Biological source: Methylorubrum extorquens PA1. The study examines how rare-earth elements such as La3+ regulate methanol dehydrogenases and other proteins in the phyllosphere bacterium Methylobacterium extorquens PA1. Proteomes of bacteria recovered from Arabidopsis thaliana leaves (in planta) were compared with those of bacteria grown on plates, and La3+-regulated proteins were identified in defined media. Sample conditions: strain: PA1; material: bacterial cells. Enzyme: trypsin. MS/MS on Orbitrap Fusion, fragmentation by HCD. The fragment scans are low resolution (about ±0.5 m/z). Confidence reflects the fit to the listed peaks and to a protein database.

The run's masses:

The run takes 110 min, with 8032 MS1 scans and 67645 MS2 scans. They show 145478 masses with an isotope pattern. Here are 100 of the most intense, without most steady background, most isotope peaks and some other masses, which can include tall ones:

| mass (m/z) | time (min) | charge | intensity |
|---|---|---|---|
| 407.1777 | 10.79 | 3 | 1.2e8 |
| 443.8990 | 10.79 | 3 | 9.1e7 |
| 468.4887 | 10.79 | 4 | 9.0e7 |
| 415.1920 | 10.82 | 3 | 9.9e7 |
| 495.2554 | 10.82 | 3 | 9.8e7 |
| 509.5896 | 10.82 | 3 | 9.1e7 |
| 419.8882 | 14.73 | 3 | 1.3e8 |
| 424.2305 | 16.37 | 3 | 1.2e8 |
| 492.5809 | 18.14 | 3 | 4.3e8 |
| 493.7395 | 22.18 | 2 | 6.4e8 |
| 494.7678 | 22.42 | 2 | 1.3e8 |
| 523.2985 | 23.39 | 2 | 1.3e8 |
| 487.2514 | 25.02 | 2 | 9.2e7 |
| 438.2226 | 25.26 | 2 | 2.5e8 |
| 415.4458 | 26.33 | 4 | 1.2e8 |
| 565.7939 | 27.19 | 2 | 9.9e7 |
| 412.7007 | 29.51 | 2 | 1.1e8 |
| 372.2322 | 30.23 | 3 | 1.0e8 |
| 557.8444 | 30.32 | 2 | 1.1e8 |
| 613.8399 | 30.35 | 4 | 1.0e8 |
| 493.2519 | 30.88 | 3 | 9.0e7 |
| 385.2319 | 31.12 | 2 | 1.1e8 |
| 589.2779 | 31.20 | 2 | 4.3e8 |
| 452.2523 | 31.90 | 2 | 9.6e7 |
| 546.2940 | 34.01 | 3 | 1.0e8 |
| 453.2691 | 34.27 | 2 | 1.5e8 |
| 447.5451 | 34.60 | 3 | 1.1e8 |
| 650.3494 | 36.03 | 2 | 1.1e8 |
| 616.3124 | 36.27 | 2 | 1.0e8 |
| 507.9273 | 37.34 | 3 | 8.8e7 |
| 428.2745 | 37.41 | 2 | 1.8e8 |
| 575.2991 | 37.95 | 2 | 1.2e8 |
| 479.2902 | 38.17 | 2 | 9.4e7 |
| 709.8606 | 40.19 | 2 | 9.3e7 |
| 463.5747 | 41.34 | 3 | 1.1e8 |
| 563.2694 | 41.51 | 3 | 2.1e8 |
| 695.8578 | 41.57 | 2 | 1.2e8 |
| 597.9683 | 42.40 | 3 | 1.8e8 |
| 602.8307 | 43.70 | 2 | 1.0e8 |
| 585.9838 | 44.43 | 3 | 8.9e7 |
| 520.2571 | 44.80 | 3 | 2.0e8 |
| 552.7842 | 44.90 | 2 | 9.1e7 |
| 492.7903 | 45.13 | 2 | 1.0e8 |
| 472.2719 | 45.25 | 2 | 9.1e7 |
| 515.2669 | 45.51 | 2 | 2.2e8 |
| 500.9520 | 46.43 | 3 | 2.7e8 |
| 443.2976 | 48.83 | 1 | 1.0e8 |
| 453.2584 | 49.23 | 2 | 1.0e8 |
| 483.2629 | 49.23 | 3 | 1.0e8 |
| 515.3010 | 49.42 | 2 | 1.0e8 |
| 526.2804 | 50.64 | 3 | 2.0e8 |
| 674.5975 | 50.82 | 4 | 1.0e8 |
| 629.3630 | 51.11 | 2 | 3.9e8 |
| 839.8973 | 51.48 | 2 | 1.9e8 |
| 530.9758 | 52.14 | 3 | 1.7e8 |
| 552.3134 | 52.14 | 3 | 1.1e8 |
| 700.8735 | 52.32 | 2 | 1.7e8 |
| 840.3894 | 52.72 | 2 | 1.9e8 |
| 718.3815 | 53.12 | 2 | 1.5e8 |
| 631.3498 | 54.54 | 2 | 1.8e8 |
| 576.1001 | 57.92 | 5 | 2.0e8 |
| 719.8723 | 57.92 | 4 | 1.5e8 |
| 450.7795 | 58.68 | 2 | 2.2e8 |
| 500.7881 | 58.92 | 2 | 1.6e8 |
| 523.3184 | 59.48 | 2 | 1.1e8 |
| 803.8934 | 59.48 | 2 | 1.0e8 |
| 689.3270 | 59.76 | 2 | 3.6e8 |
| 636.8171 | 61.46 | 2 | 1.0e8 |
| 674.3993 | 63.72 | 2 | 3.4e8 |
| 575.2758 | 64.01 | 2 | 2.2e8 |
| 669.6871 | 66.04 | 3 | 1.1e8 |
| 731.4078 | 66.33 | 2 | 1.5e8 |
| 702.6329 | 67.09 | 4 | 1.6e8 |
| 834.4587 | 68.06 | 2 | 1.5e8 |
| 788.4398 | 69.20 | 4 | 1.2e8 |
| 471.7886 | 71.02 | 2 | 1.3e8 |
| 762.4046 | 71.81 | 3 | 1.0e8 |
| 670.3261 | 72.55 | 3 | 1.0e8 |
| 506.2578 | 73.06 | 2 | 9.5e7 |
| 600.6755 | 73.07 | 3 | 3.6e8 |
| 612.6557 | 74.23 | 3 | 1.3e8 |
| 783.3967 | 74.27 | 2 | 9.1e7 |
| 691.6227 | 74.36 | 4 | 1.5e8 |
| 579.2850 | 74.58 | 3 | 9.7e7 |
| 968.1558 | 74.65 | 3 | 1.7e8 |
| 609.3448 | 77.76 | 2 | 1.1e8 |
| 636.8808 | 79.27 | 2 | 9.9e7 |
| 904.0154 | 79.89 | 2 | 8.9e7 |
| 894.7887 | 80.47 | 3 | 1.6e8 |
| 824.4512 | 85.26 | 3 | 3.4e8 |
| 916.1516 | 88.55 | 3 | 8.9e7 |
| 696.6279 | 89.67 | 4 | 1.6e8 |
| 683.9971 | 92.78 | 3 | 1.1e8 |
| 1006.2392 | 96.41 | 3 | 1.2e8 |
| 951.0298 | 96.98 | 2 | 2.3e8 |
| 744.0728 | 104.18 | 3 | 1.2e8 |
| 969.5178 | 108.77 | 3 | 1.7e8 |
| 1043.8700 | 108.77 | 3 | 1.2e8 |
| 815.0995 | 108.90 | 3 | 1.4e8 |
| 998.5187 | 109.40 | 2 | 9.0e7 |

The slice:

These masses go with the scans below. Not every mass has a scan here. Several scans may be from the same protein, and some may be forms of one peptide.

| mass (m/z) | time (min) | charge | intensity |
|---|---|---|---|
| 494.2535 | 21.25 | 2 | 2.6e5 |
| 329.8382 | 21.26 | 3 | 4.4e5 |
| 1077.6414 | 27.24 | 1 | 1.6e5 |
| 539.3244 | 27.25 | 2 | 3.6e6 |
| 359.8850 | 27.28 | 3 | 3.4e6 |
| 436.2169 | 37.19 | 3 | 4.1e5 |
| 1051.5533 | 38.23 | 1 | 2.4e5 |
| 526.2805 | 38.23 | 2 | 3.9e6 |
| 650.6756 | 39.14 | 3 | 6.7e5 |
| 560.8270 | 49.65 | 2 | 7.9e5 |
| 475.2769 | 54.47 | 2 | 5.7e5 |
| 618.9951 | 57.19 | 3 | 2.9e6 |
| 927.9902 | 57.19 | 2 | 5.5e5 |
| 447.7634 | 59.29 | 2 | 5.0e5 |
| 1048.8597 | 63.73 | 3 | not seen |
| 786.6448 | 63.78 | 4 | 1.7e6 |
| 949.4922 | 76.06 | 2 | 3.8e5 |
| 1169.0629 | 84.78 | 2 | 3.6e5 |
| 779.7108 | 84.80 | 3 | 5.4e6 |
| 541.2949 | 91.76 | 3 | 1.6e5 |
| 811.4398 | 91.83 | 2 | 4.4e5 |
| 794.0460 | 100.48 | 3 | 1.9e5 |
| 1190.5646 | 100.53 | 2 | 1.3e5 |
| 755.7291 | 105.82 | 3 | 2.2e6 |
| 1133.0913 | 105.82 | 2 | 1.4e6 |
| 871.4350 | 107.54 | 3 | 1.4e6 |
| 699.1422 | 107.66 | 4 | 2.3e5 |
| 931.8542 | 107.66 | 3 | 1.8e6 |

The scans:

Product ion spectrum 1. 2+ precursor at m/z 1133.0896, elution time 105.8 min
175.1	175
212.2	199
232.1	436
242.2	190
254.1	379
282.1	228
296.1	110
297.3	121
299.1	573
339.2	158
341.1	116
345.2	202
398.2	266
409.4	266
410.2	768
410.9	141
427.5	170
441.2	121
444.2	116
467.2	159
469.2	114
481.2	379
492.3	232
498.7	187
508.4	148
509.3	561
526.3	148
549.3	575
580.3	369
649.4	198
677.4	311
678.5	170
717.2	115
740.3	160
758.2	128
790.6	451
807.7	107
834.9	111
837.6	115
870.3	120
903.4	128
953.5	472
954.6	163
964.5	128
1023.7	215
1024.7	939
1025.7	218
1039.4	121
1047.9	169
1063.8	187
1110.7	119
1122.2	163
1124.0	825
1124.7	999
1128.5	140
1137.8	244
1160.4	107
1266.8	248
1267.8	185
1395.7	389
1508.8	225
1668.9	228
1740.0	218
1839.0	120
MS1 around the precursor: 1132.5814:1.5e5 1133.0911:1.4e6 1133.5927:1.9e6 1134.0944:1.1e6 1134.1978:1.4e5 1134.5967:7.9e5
Sequences that fit:
  QGLQVAC(+57.02)LEEIAYLQGFIGR	high, 99%
From: Glucose-1-phosphate thymidylyltransferase (rfbA, A0AAX3WPQ6, Methylorubrum extorquens)
Marked peaks:
- y1, 175.1
- y2, 232.1
- b3-17, 282.1
- b3, 299.1
- y3, 345.2
- b4-18, 409.4
- b4-17, 410.2
- y4, 492.3
- b5-18, 508.4
- b5-17, 509.3
- b5, 526.3
- y5, 549.3
- b6-17, 580.3
- y6, 677.4
- y6 M+1, 678.5
- b7-17, 740.3
- y7, 790.6
- y14^2+, 834.9
- b8, 870.3
- y8, 953.5
- y8 M+1, 954.6
- y9, 1024.7
- y9 M+1, 1025.7
- b10-18, 1110.7
- precursor-18^2+, 1124.0
- b10, 1128.5
- y10, 1137.8
- y11, 1266.8
- y11 M+1, 1267.8
- y12, 1395.7
- y13, 1508.8
- y14, 1668.9
- y15, 1740.0
- y16, 1839.0

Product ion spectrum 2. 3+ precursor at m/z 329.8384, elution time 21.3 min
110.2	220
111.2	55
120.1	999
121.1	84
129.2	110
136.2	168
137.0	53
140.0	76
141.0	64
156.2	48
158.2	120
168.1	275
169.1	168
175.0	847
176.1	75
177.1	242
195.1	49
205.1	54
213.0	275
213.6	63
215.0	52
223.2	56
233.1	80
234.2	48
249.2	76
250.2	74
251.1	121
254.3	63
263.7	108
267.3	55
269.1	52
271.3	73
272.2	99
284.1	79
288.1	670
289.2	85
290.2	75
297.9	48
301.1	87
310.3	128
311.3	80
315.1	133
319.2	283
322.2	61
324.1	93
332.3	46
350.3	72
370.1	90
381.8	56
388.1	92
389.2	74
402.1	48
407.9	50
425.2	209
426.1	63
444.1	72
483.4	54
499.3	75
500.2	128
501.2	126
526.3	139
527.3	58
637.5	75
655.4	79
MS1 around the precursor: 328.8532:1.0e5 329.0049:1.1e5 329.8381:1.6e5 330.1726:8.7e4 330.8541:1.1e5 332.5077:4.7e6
Sequences that fit:
  QGFETHLR	high, 99%
From: Ferritin-like domain-containing protein (BK022_08380, A0A1S1P6T4, Methylorubrum extorquens)
Marked peaks:
- imm. H, 110.2
- imm. F, 120.1
- b2-18, 168.1
- y1, 175.0
- y4^2+, 263.7
- y2, 288.1
- b3-18, 315.1
- y5-18^2+, 319.2
- precursor-18^3+, 324.1
- y3, 425.2
- y3 M+1, 426.1
- y4, 526.3
- y4 M+1, 527.3
- y5, 655.4

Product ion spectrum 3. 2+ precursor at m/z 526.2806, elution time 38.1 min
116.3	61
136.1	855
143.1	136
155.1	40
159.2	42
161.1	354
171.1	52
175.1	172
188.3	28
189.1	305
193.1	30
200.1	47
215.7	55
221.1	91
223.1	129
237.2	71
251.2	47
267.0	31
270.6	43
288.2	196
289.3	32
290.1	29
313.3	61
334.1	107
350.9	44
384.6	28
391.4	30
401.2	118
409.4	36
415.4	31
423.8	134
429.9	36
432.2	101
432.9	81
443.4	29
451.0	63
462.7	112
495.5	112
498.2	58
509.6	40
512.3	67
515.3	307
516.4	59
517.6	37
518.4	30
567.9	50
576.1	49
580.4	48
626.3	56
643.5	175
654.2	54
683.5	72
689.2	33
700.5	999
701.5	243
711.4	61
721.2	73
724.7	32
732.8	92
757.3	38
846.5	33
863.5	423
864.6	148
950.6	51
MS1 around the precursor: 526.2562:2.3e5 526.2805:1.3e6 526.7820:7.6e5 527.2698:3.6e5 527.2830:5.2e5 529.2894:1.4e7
Sequences that fit:
  TSYGQNLLR	high, 99%
From: Glucose-1-phosphate thymidylyltransferase (rfbA, A0AAX3WPQ6, Methylorubrum extorquens)
Marked peaks:
- imm. Y, 136.1
- a2, 161.1
- b2-18, 171.1
- y1, 175.1
- b2, 189.1
- y2, 288.2
- b3-18, 334.1
- y3, 401.2
- y7^2+, 432.2
- y4-17, 498.2
- y4, 515.3
- y4 M+1, 516.4
- y5-17, 626.3
- y5, 643.5
- y6, 700.5
- y6 M+1, 701.5
- y7-17, 846.5
- y7, 863.5
- y7 M+1, 864.6
- y8, 950.6

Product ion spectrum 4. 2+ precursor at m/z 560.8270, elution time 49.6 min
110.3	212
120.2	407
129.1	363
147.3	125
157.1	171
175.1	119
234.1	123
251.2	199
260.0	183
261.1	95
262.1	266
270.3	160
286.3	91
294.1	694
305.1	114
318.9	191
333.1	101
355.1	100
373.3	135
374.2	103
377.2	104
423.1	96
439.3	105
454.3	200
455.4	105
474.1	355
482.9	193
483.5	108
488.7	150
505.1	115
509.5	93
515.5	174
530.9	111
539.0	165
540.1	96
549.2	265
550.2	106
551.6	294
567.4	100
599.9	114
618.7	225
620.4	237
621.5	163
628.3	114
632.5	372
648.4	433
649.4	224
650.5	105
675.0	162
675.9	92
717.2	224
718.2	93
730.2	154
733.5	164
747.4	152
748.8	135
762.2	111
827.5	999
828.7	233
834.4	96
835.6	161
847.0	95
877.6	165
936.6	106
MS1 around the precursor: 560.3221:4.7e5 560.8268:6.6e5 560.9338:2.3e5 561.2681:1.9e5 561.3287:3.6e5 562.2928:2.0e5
Sequences that fit:
  (+43.01)-LHPATLAINK	fairly high, 85%
From: Glucose-1-phosphate thymidylyltransferase (rfbA, A0AAX3WPQ6, Methylorubrum extorquens)
Marked peaks:
- a1, 129.1
- y1, 147.3
- b1, 157.1
- b2, 294.1
- b3-18, 373.3
- y9-18^2+, 474.1
- y9^2+, 482.9
- b7, 747.4
- y8, 827.5
- y8 M+1, 828.7

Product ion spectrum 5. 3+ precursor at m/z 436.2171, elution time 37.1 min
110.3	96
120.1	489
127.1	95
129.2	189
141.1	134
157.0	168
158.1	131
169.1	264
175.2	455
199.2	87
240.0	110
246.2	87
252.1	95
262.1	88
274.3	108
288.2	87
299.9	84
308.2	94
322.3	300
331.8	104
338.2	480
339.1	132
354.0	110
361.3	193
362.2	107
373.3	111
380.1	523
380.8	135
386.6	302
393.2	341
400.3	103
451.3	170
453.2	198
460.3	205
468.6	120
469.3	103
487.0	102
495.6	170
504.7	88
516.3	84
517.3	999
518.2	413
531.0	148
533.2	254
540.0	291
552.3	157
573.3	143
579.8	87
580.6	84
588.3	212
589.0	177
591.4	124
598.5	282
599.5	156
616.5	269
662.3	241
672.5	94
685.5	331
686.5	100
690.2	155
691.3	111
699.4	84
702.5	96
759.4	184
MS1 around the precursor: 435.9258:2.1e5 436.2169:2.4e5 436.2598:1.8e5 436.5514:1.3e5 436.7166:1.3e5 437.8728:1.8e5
Sequences that fit:
  MPAANHSFYLR	high, 99%
From: Poly(3-hydroxyalkanoate) polymerase (phaC, P52070, Methylorubrum extorquens)
Marked peaks:
- imm. H, 110.3
- imm. F, 120.1
- y1, 175.2
- y2, 288.2
- y3, 451.3
- y8^2+, 504.7
- y9^2+, 540.0
- y10^2+, 588.3
- y4, 598.5
- y5, 685.5
- y5 M+1, 686.5

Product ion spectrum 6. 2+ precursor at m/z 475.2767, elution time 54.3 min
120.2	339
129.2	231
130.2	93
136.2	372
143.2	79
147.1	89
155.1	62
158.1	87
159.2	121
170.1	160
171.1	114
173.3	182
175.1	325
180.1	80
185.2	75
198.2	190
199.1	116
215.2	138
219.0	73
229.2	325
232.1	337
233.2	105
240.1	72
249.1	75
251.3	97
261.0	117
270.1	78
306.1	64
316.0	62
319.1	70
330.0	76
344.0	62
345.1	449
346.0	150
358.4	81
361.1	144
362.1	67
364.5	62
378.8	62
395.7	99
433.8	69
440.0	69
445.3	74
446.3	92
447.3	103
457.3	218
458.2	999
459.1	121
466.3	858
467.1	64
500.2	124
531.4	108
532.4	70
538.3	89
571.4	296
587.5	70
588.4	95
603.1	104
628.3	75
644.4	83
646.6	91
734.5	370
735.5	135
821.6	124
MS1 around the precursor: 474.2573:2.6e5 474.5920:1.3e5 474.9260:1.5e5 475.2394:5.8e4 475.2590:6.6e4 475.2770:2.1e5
Sequences that fit:
  QSYLLLGR	high, 99%
From: Poly(3-hydroxyalkanoate) polymerase (phaC, P52070, Methylorubrum extorquens)
Marked peaks:
- imm. Y, 136.2
- y1-17, 158.1
- y1, 175.1
- y2, 232.1
- y3, 345.1
- b3-18, 361.1
- y4, 458.2
- y4 M+1, 459.1
- precursor-18^2+, 466.3
- y5, 571.4
- y6, 734.5
- y6 M+1, 735.5

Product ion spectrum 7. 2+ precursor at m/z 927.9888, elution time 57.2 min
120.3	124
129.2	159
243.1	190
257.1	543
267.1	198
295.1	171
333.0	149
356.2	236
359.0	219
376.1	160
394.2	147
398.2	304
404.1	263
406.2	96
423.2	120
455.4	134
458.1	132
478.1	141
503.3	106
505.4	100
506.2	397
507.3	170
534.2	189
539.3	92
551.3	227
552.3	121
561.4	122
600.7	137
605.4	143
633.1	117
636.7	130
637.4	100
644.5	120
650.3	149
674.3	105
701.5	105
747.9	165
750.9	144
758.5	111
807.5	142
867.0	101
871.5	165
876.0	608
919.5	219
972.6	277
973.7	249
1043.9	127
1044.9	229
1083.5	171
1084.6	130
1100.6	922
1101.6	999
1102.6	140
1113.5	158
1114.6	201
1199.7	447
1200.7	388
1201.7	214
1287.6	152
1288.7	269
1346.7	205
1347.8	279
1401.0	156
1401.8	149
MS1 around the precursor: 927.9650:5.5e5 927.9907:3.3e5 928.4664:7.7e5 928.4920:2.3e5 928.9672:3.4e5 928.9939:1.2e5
Sequences that fit:
  EILVISSPEHLGNYQR	fairly high, 90%
From: Glucose-1-phosphate thymidylyltransferase (rfbA, A0AAX3WPQ6, Methylorubrum extorquens)
Marked peaks:
- b2, 243.1
- b3, 356.2
- b4, 455.4
- y11^2+, 644.5
- y9, 1113.5
- y11, 1287.6

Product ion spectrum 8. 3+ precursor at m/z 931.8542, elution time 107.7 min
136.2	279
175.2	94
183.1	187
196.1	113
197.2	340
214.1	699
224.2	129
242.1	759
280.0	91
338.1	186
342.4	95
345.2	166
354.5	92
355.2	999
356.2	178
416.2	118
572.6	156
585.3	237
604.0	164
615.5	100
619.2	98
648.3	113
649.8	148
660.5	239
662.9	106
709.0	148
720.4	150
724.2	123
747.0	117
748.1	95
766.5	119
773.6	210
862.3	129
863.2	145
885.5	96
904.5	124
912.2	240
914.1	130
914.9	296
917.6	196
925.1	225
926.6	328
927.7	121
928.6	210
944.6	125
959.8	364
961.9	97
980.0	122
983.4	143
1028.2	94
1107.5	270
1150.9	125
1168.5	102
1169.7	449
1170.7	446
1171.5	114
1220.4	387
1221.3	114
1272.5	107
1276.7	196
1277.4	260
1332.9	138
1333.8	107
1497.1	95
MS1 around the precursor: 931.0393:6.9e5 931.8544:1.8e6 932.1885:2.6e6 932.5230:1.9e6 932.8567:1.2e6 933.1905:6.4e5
Sequences that fit:
  QLLPVYDKPMIYYPISVLMLAGIR	high, 98%
From: Glucose-1-phosphate thymidylyltransferase (rfbA, A0AAX3WPQ6, Methylorubrum extorquens)
Marked peaks:
- imm. Y, 136.2
- y1, 175.2
- a2, 214.1
- b2-18, 224.2
- b2, 242.1
- y3, 345.2
- b3, 355.2
- b3 M+1, 356.2
- y4, 416.2
- y11^2+, 585.3
- y6, 660.5
- y7, 773.6
- y9, 959.8
- b16^2+, 961.9
- y17^2+, 983.4
- b10-17, 1168.5
- y11, 1169.7
- y21^2+, 1220.4
- y22^2+, 1276.7
- y12, 1332.9
- y12 M+1, 1333.8

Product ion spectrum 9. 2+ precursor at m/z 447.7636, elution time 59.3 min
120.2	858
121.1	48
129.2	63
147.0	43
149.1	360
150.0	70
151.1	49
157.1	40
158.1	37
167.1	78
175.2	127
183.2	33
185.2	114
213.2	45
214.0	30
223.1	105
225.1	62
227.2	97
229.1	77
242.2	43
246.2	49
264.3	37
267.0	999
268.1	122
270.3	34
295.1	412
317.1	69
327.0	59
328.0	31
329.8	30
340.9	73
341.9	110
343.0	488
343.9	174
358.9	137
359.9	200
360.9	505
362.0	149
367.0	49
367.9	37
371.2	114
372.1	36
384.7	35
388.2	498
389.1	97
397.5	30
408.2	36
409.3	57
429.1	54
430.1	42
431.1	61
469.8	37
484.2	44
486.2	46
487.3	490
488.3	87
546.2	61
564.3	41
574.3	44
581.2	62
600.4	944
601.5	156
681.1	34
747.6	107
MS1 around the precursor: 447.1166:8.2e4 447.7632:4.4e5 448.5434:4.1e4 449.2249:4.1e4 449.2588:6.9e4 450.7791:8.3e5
Sequences that fit:
  FFLVAAAR	high, 99%
From: Spore protein YkvP/CgeB glycosyl transferase-like domain-containing protein (BK022_21110, A0A1S1P1P6, Methylorubrum extorquens)
Marked peaks:
- y1-18, 157.1
- y1, 175.2
- y2-17, 229.1
- y2, 246.2
- a2, 267.0
- b2, 295.1
- y4-17, 371.2
- y4-17 M+1, 372.1
- y4, 388.2
- y4 M+1, 389.1
- b3, 408.2
- y5, 487.3
- y5 M+1, 488.3
- y6, 600.4
- y6 M+1, 601.5
- y7, 747.6

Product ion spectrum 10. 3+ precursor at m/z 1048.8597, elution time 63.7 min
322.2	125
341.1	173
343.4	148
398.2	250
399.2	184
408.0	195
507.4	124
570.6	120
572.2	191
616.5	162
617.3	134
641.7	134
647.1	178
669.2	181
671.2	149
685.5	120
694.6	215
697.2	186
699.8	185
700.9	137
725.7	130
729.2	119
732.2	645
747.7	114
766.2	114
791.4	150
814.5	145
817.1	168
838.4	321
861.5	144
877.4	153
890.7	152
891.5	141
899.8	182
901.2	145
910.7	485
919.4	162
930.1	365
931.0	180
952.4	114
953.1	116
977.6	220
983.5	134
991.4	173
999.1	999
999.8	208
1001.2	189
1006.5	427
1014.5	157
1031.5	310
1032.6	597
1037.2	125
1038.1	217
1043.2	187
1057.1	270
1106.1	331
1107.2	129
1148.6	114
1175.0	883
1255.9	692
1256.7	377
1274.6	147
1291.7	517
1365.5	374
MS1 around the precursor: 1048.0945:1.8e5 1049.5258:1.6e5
Sequences that fit:
  SGATVFAYHVDHPEAYGVVTLDESGRPLR at M+1	fairly high, 90%
From: Glucose-1-phosphate thymidylyltransferase (rfbA, A0AAX3WPQ6, Methylorubrum extorquens)
Marked peaks:
- y6^2+, 343.4
- b5-18, 398.2
- y7^2+, 408.0
- y6, 685.5
- y13^2+, 699.8
- y7, 814.5
- y15^2+, 817.1
- y17^2+, 930.1
- b27^3+, 953.1
- b19^2+, 1001.2
- y20^2+, 1106.1
- b11, 1148.6
- y22^2+, 1255.9

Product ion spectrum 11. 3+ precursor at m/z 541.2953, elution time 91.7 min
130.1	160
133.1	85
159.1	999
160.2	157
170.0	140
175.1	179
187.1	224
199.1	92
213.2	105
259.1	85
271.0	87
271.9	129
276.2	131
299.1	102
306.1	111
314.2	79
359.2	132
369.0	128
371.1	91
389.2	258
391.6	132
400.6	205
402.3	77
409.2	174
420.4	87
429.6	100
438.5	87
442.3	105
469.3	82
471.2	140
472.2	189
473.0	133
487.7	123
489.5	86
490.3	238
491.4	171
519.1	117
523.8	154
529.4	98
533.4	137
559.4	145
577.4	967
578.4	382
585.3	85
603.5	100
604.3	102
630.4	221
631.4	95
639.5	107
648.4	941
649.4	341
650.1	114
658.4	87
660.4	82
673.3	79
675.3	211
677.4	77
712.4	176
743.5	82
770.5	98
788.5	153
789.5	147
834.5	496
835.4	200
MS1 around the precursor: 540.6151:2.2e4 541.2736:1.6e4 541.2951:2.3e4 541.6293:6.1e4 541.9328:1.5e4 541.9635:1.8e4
Sequences that fit:
  LGQSFAALWASTLTR	high, 99%
From: Poly(3-hydroxyalkanoate) polymerase (phaC, P52070, Methylorubrum extorquens)
Marked peaks:
- imm. W, 159.1
- y1, 175.1
- y2-17, 259.1
- y2, 276.2
- b3, 299.1
- y3, 389.2
- y4, 490.3
- b5, 533.4
- y5, 577.4
- y5 M+1, 578.4
- b6, 604.3
- y6-18, 630.4
- y6-18 M+1, 631.4
- y6, 648.4
- y6 M+1, 649.4
- b7, 675.3
- b8, 788.5
- y7, 834.5
- y7 M+1, 835.4

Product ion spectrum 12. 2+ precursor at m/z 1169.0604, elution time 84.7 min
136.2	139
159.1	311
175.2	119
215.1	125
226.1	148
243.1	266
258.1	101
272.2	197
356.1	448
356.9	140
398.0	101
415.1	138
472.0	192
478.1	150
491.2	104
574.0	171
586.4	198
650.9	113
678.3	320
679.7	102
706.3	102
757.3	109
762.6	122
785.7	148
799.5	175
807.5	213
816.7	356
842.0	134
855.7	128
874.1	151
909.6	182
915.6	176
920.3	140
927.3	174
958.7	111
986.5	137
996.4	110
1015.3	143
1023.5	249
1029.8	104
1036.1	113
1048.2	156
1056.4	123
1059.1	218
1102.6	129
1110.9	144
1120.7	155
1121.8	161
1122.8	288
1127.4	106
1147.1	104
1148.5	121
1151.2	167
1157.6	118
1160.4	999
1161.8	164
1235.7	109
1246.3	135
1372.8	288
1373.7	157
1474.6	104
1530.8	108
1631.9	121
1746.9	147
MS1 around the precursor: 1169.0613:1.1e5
Sequences that fit:
  GYAWLDTGTHDSLLEAGEFVR	high, 99%
From: Glucose-1-phosphate thymidylyltransferase (rfbA, A0AAX3WPQ6, Methylorubrum extorquens)
Marked peaks:
- imm. Y, 136.2
- imm. W, 159.1
- y1, 175.2
- b6, 706.3
- b7 or y7, 807.5
- y15^2+, 816.7
- y16^2+, 874.1
- y18^2+ or b19-18^2+, 1023.5
- y19^2+, 1059.1
- b10, 1102.6
- y10, 1120.7
- precursor-18^2+, 1160.4
- y11, 1235.7
- y12, 1372.8
- y12 M+1, 1373.7
- b14 or y14, 1530.8
- y15, 1631.9
- y16, 1746.9

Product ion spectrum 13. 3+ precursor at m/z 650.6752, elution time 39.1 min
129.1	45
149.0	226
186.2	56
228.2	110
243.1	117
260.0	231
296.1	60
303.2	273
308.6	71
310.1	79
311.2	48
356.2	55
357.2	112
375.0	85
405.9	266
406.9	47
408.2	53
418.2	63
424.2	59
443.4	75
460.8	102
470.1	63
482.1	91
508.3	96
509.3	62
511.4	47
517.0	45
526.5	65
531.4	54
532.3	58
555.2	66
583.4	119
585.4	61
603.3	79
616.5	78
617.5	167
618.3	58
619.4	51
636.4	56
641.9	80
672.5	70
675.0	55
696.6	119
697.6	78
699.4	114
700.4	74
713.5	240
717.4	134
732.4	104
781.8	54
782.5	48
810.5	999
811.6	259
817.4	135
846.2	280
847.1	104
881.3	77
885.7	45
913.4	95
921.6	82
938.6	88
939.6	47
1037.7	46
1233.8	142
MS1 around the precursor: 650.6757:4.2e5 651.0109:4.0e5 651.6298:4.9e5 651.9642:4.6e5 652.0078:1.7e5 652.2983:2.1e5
Sequences that fit:
  MQGAVTEPVVQPPPTDKR	high, 99%
From: Poly(3-hydroxyalkanoate) polymerase (phaC, P52070, Methylorubrum extorquens)
Marked peaks:
- b2-17, 243.1
- b2 or y4^2+, 260.0
- y2, 303.2
- y6^2+, 357.2
- y7^2+, 405.9
- y3, 418.2
- y5, 616.5
- y11^2+, 617.5
- b7-18, 699.4
- y6, 713.5
- b7, 717.4
- y13^2+, 732.4
- y7, 810.5
- y7 M+1, 811.6
- y15^2+, 817.4
- y16^2+, 846.2
- b9, 913.4
- y8, 938.6
- y8 M+1, 939.6
- y9, 1037.7
- y11, 1233.8

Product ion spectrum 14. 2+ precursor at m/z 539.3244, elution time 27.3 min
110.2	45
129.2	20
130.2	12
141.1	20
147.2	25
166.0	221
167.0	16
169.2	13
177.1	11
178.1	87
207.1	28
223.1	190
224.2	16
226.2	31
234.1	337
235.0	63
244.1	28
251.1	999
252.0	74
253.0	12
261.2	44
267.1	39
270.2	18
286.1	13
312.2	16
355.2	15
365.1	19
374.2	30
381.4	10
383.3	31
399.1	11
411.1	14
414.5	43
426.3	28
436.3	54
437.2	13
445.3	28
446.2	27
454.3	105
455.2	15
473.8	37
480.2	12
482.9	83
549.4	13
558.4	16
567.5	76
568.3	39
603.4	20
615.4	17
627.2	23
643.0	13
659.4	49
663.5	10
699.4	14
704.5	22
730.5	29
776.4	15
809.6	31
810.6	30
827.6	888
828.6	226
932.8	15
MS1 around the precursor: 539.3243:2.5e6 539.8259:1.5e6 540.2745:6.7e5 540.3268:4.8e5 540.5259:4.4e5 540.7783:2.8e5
Against scan 4, this peptide measures about 43.01 Da lighter. Recurring here: scan 4's y1, y8 and y9^2+. Shifted by that mass: scan 4's b2 to 251.1, b7 to 704.5.
Sequences that fit:
  LHPATLAINK	high, 99%
From: Glucose-1-phosphate thymidylyltransferase (rfbA, A0AAX3WPQ6, Methylorubrum extorquens)
Marked peaks:
- imm. H, 110.2
- y1-18, 129.2
- y1, 147.2
- a2, 223.1
- y2-17, 244.1
- b2, 251.1
- y2, 261.2
- y3, 374.2
- y8^2+, 414.5
- y4, 445.3
- y9^2+, 482.9
- y6, 659.4
- b7, 704.5
- y7, 730.5
- y8-18, 809.6
- y8, 827.6
- y8 M+1, 828.6

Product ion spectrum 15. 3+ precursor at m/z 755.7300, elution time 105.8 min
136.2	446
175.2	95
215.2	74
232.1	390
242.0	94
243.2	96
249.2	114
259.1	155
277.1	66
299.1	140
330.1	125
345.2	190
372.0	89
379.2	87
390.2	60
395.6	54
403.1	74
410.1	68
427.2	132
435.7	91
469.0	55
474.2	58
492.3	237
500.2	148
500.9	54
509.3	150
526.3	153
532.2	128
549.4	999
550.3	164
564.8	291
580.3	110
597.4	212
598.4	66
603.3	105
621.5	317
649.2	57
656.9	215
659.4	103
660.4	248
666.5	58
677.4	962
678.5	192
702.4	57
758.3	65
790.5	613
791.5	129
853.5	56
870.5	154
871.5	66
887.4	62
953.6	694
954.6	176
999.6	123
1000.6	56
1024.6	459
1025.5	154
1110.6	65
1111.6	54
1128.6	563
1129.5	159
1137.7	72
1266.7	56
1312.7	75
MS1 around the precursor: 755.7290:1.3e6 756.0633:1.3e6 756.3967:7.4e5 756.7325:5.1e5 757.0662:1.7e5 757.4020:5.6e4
Same neutral mass as scan 1, in a different charge state and at about the same time. Shared peaks include scan 1's y4, y5, y6, y7, y8, y9, y10 and y11.
Sequences that fit:
  QGLQVAC(+57.02)LEEIAYLQGFIGR	high, 99%
From: Glucose-1-phosphate thymidylyltransferase (rfbA, A0AAX3WPQ6, Methylorubrum extorquens)
Marked peaks:
- imm. Y, 136.2
- y1, 175.2
- y2-17, 215.2
- y2, 232.1
- b3 or b6^2+, 299.1
- y3, 345.2
- b7^2+, 379.2
- b4-17, 410.1
- b4, 427.2
- b8^2+, 435.7
- y4-18, 474.2
- y4, 492.3
- b5-17, 509.3
- b5, 526.3
- y5-17, 532.2
- y5, 549.4
- y5 M+1, 550.3
- b10^2+, 564.8
- b6-17, 580.3
- b6, 597.4
- b6 M+1, 598.4
- b11^2+, 621.5
- b12^2+, 656.9
- y6-18, 659.4
- y6-17, 660.4
- y6, 677.4
- y6 M+1, 678.5
- y7, 790.5
- y7 M+1, 791.5
- b8-17, 853.5
- b8 or y15^2+, 870.5
- b16^2+, 887.4
- y8, 953.6
- y8 M+1, 954.6
- b9, 999.6
- b9 M+1, 1000.6
- y9, 1024.6
- y9 M+1, 1025.5
- b10-18, 1110.6
- b10-18 M+1, 1111.6
- b10, 1128.6
- b10 M+1, 1129.5
- y10, 1137.7
- y11, 1266.7
- b12, 1312.7

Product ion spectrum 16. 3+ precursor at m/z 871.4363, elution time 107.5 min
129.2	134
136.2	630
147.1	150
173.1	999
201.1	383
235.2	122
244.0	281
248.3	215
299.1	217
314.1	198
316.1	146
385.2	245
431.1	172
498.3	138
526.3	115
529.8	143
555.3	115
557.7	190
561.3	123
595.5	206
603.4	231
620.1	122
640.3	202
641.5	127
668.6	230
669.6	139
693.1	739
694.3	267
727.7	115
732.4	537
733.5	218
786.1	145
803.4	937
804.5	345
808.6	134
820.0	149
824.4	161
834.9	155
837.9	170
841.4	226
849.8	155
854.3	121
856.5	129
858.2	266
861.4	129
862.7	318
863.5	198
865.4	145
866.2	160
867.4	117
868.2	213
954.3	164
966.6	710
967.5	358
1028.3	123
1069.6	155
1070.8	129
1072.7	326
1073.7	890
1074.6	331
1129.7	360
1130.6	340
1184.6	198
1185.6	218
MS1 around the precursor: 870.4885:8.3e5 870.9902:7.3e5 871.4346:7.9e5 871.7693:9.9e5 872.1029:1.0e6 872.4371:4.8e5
Sequences that fit:
  SLDDLFVHTLQDVYYAENQITK	high, 99%
From: Ferritin-like domain-containing protein (BK022_08380, A0A1S1P6T4, Methylorubrum extorquens)
Marked peaks:
- imm. Y, 136.2
- y1, 147.1
- a2, 173.1
- b2, 201.1
- y2, 248.3
- b3, 316.1
- b4, 431.1
- b5-18, 526.3
- y5, 603.4
- b12^2+, 693.1
- y6, 732.4
- y6 M+1, 733.5
- y7, 803.4
- y7 M+1, 804.5
- y8, 966.6
- y8 M+1, 967.5
- y9, 1129.7

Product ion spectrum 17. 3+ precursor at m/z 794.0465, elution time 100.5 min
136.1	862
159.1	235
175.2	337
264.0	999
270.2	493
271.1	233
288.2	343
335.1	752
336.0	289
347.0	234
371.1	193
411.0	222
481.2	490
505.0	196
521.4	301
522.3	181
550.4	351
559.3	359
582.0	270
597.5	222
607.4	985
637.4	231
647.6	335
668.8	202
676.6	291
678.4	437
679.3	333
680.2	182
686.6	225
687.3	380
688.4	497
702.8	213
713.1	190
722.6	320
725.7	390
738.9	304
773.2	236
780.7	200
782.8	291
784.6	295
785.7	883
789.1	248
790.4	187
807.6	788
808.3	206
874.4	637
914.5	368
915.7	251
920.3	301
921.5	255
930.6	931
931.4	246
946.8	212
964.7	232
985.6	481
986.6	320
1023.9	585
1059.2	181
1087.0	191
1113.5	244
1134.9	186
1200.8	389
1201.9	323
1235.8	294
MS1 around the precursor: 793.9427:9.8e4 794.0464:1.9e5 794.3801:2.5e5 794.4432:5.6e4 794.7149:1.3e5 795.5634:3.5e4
Compared with scan 12, the neutral mass is about 43.01 Da heavier. Shared peaks include scan 12's y1, y11 and y19^2+.
Sequences that fit:
  (+43.01)-GYAWLDTGTHDSLLEAGEFVR	fairly high, 90%
From: Glucose-1-phosphate thymidylyltransferase (rfbA, A0AAX3WPQ6, Methylorubrum extorquens)
Marked peaks:
- imm. Y, 136.1
- imm. W, 159.1
- y1, 175.2
- b2, 264.0
- b3, 335.1
- y4, 550.4
- y5, 607.4
- y6, 678.4
- y12^2+, 687.3
- y7-17, 790.4
- y7, 807.6
- y17^2+, 930.6
- y18^2+, 1023.9
- y19^2+, 1059.2
- y11, 1235.8

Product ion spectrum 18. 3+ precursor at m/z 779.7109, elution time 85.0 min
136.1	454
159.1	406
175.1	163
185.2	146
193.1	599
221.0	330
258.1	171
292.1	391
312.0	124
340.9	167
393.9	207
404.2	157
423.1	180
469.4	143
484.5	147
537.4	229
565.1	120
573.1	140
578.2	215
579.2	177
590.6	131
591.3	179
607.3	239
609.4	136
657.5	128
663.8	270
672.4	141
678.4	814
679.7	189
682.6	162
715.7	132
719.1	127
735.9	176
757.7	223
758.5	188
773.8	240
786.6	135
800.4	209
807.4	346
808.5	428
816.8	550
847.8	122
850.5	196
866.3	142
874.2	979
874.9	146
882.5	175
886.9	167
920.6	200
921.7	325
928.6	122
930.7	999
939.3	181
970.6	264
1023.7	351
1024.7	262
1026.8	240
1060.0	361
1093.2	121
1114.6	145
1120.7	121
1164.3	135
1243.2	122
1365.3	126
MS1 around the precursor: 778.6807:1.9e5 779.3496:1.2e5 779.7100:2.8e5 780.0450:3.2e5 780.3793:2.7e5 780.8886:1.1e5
The same neutral mass as scan 12, in a different charge state and at about the same time. The peaks in common include scan 12's y1, y10, y15^2+ and y16^2+.
Sequences that fit:
  GYAWLDTGTHDSLLEAGEFVR	high, 99%
From: Glucose-1-phosphate thymidylyltransferase (rfbA, A0AAX3WPQ6, Methylorubrum extorquens)
Marked peaks:
- imm. Y, 136.1
- imm. W, 159.1
- y1, 175.1
- a2, 193.1
- b2, 221.0
- b3, 292.1
- b5, 591.3
- y5, 607.3
- b11^2+ or y11-18^2+, 609.4
- y6, 678.4
- precursor-18^3+, 773.8
- y7, 807.4
- y15^2+, 816.8
- b16^2+, 866.3
- y16^2+, 874.2
- y8, 920.6
- y17-18^2+, 921.7
- y17^2+, 930.7
- y18^2+, 1023.7
- y10, 1120.7

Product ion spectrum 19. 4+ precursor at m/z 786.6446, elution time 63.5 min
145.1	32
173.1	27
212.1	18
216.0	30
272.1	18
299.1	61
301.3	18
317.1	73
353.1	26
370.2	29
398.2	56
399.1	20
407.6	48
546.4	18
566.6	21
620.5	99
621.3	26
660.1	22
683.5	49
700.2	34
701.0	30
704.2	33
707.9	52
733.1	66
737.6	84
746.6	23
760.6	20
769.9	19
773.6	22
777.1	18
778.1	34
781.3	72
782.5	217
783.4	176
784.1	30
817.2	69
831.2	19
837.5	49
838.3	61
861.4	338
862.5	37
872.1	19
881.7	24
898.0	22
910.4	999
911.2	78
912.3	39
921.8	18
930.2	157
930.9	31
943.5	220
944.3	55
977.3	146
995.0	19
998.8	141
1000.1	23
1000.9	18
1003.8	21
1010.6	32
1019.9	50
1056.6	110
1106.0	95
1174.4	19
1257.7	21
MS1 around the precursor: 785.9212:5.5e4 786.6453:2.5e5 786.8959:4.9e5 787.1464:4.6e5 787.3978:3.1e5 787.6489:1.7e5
Sequences that fit:
  SGATVFAYHVDHPEAYGVVTLDESGRPLR	high, 99%
From: Glucose-1-phosphate thymidylyltransferase (rfbA, A0AAX3WPQ6, Methylorubrum extorquens)
Marked peaks:
- b2, 145.1
- b3, 216.0
- b4-18, 299.1
- b4, 317.1
- b5-18, 398.2
- b5-18 M+1, 399.1
- y17^3+, 620.5
- y20^3+, 737.6
- precursor-18^4+, 782.5
- y15^2+, 817.2
- y23^3+, 861.4
- y16^2+, 881.7
- y24^3+, 910.4
- y17^2+, 930.2
- y25^3+, 943.5
- y26^3+, 977.3
- y18^2+, 998.8
- y20^2+, 1106.0

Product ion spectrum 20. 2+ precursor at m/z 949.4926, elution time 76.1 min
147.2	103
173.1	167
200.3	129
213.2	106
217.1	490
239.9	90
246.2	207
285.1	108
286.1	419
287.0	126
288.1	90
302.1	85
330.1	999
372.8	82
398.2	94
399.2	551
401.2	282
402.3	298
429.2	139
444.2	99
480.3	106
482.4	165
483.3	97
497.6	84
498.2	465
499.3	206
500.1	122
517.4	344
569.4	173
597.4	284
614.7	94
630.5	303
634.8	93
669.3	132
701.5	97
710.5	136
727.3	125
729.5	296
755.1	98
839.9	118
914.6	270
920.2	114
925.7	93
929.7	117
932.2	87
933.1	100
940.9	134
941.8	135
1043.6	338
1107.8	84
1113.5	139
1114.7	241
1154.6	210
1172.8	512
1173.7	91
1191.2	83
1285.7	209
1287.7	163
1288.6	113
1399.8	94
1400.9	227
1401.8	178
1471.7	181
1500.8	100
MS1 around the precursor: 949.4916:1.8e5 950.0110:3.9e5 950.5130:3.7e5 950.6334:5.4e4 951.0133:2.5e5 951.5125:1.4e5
Sequences that fit:
  (+43.01)-EILVISSPEHLGNYQR	low, 40%
From: Glucose-1-phosphate thymidylyltransferase (rfbA, A0AAX3WPQ6, Methylorubrum extorquens), if the peptide is right
Marked peaks:
- b1, 173.1
- y2-18, 285.1
- b2, 286.1
- b3, 399.2
- b4-18, 480.3
- b4, 498.2
- b4 M+1, 499.3
- y9, 1113.5
- y11, 1287.7
- y11 M+1, 1288.6
- y12, 1400.9
- y12 M+1, 1401.8

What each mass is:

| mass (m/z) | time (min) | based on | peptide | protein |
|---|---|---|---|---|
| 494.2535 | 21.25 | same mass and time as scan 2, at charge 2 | QGFETHLR | Ferritin-like domain-containing protein (A0A1S1P6T4) |
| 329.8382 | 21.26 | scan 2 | QGFETHLR | Ferritin-like domain-containing protein (A0A1S1P6T4) |
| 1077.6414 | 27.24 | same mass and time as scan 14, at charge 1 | LHPATLAINK | rfbA |
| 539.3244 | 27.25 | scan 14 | LHPATLAINK | rfbA |
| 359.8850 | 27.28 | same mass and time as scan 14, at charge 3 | LHPATLAINK | rfbA |
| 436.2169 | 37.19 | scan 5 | MPAANHSFYLR | phaC |
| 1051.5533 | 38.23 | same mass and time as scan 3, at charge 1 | TSYGQNLLR | rfbA |
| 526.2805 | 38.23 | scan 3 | TSYGQNLLR | rfbA |
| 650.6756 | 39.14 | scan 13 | MQGAVTEPVVQPPPTDKR | phaC |
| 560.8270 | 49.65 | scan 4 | (+43.01)-LHPATLAINK | rfbA |
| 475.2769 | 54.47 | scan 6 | QSYLLLGR | phaC |
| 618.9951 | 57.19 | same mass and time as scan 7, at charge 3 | EILVISSPEHLGNYQR | rfbA |
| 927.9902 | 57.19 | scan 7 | EILVISSPEHLGNYQR | rfbA |
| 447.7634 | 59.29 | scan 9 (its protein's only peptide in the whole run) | FFLVAAAR | Spore protein YkvP/CgeB glycosyl transferase-like domain-containing protein (A0A1S1P1P6) (rests on one peptide) |
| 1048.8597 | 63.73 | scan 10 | SGATVFAYHVDHPEAYGVVTLDESGRPLR at M+1 | rfbA |
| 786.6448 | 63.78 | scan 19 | SGATVFAYHVDHPEAYGVVTLDESGRPLR | rfbA |
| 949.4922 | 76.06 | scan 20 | (+43.01)-EILVISSPEHLGNYQR (only a guess) | rfbA, if the peptide is right |
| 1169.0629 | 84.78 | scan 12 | GYAWLDTGTHDSLLEAGEFVR | rfbA |
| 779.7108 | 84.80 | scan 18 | GYAWLDTGTHDSLLEAGEFVR | rfbA |
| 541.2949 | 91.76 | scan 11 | LGQSFAALWASTLTR | phaC |
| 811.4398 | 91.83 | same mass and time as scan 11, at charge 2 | LGQSFAALWASTLTR | phaC |
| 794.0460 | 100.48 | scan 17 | (+43.01)-GYAWLDTGTHDSLLEAGEFVR | rfbA |
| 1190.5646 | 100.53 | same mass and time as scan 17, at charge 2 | (+43.01)-GYAWLDTGTHDSLLEAGEFVR | rfbA |
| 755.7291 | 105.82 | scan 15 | QGLQVAC(+57.02)LEEIAYLQGFIGR | rfbA |
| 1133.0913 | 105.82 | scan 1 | QGLQVAC(+57.02)LEEIAYLQGFIGR | rfbA |
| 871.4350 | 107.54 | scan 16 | SLDDLFVHTLQDVYYAENQITK | Ferritin-like domain-containing protein (A0A1S1P6T4) |
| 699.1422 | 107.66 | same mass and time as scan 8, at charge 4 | QLLPVYDKPMIYYPISVLMLAGIR | rfbA |
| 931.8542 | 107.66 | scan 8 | QLLPVYDKPMIYYPISVLMLAGIR | rfbA |

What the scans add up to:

- Scans 1, 3, 4, 7, 8, 10, 12, 14, 15, 17, 18 and 19: 7 peptides of Glucose-1-phosphate thymidylyltransferase (rfbA, A0AAX3WPQ6, Methylorubrum extorquens). These scans cover residues 14-63, 128-156, 218-238, 244-263 and 276-284 of its 296 residues. Scan 20 may belong here too.
- Scans 2 and 16: 2 peptides of Ferritin-like domain-containing protein (BK022_08380, A0A1S1P6T4, Methylorubrum extorquens). These scans cover residues 10-31 and 47-54 of its 167 residues.
- Scans 5, 6, 11 and 13: 4 peptides of Poly(3-hydroxyalkanoate) polymerase (phaC, P52070, Methylorubrum extorquens). These scans cover residues 86-118, 135-142 and 449-459 of its 605 residues.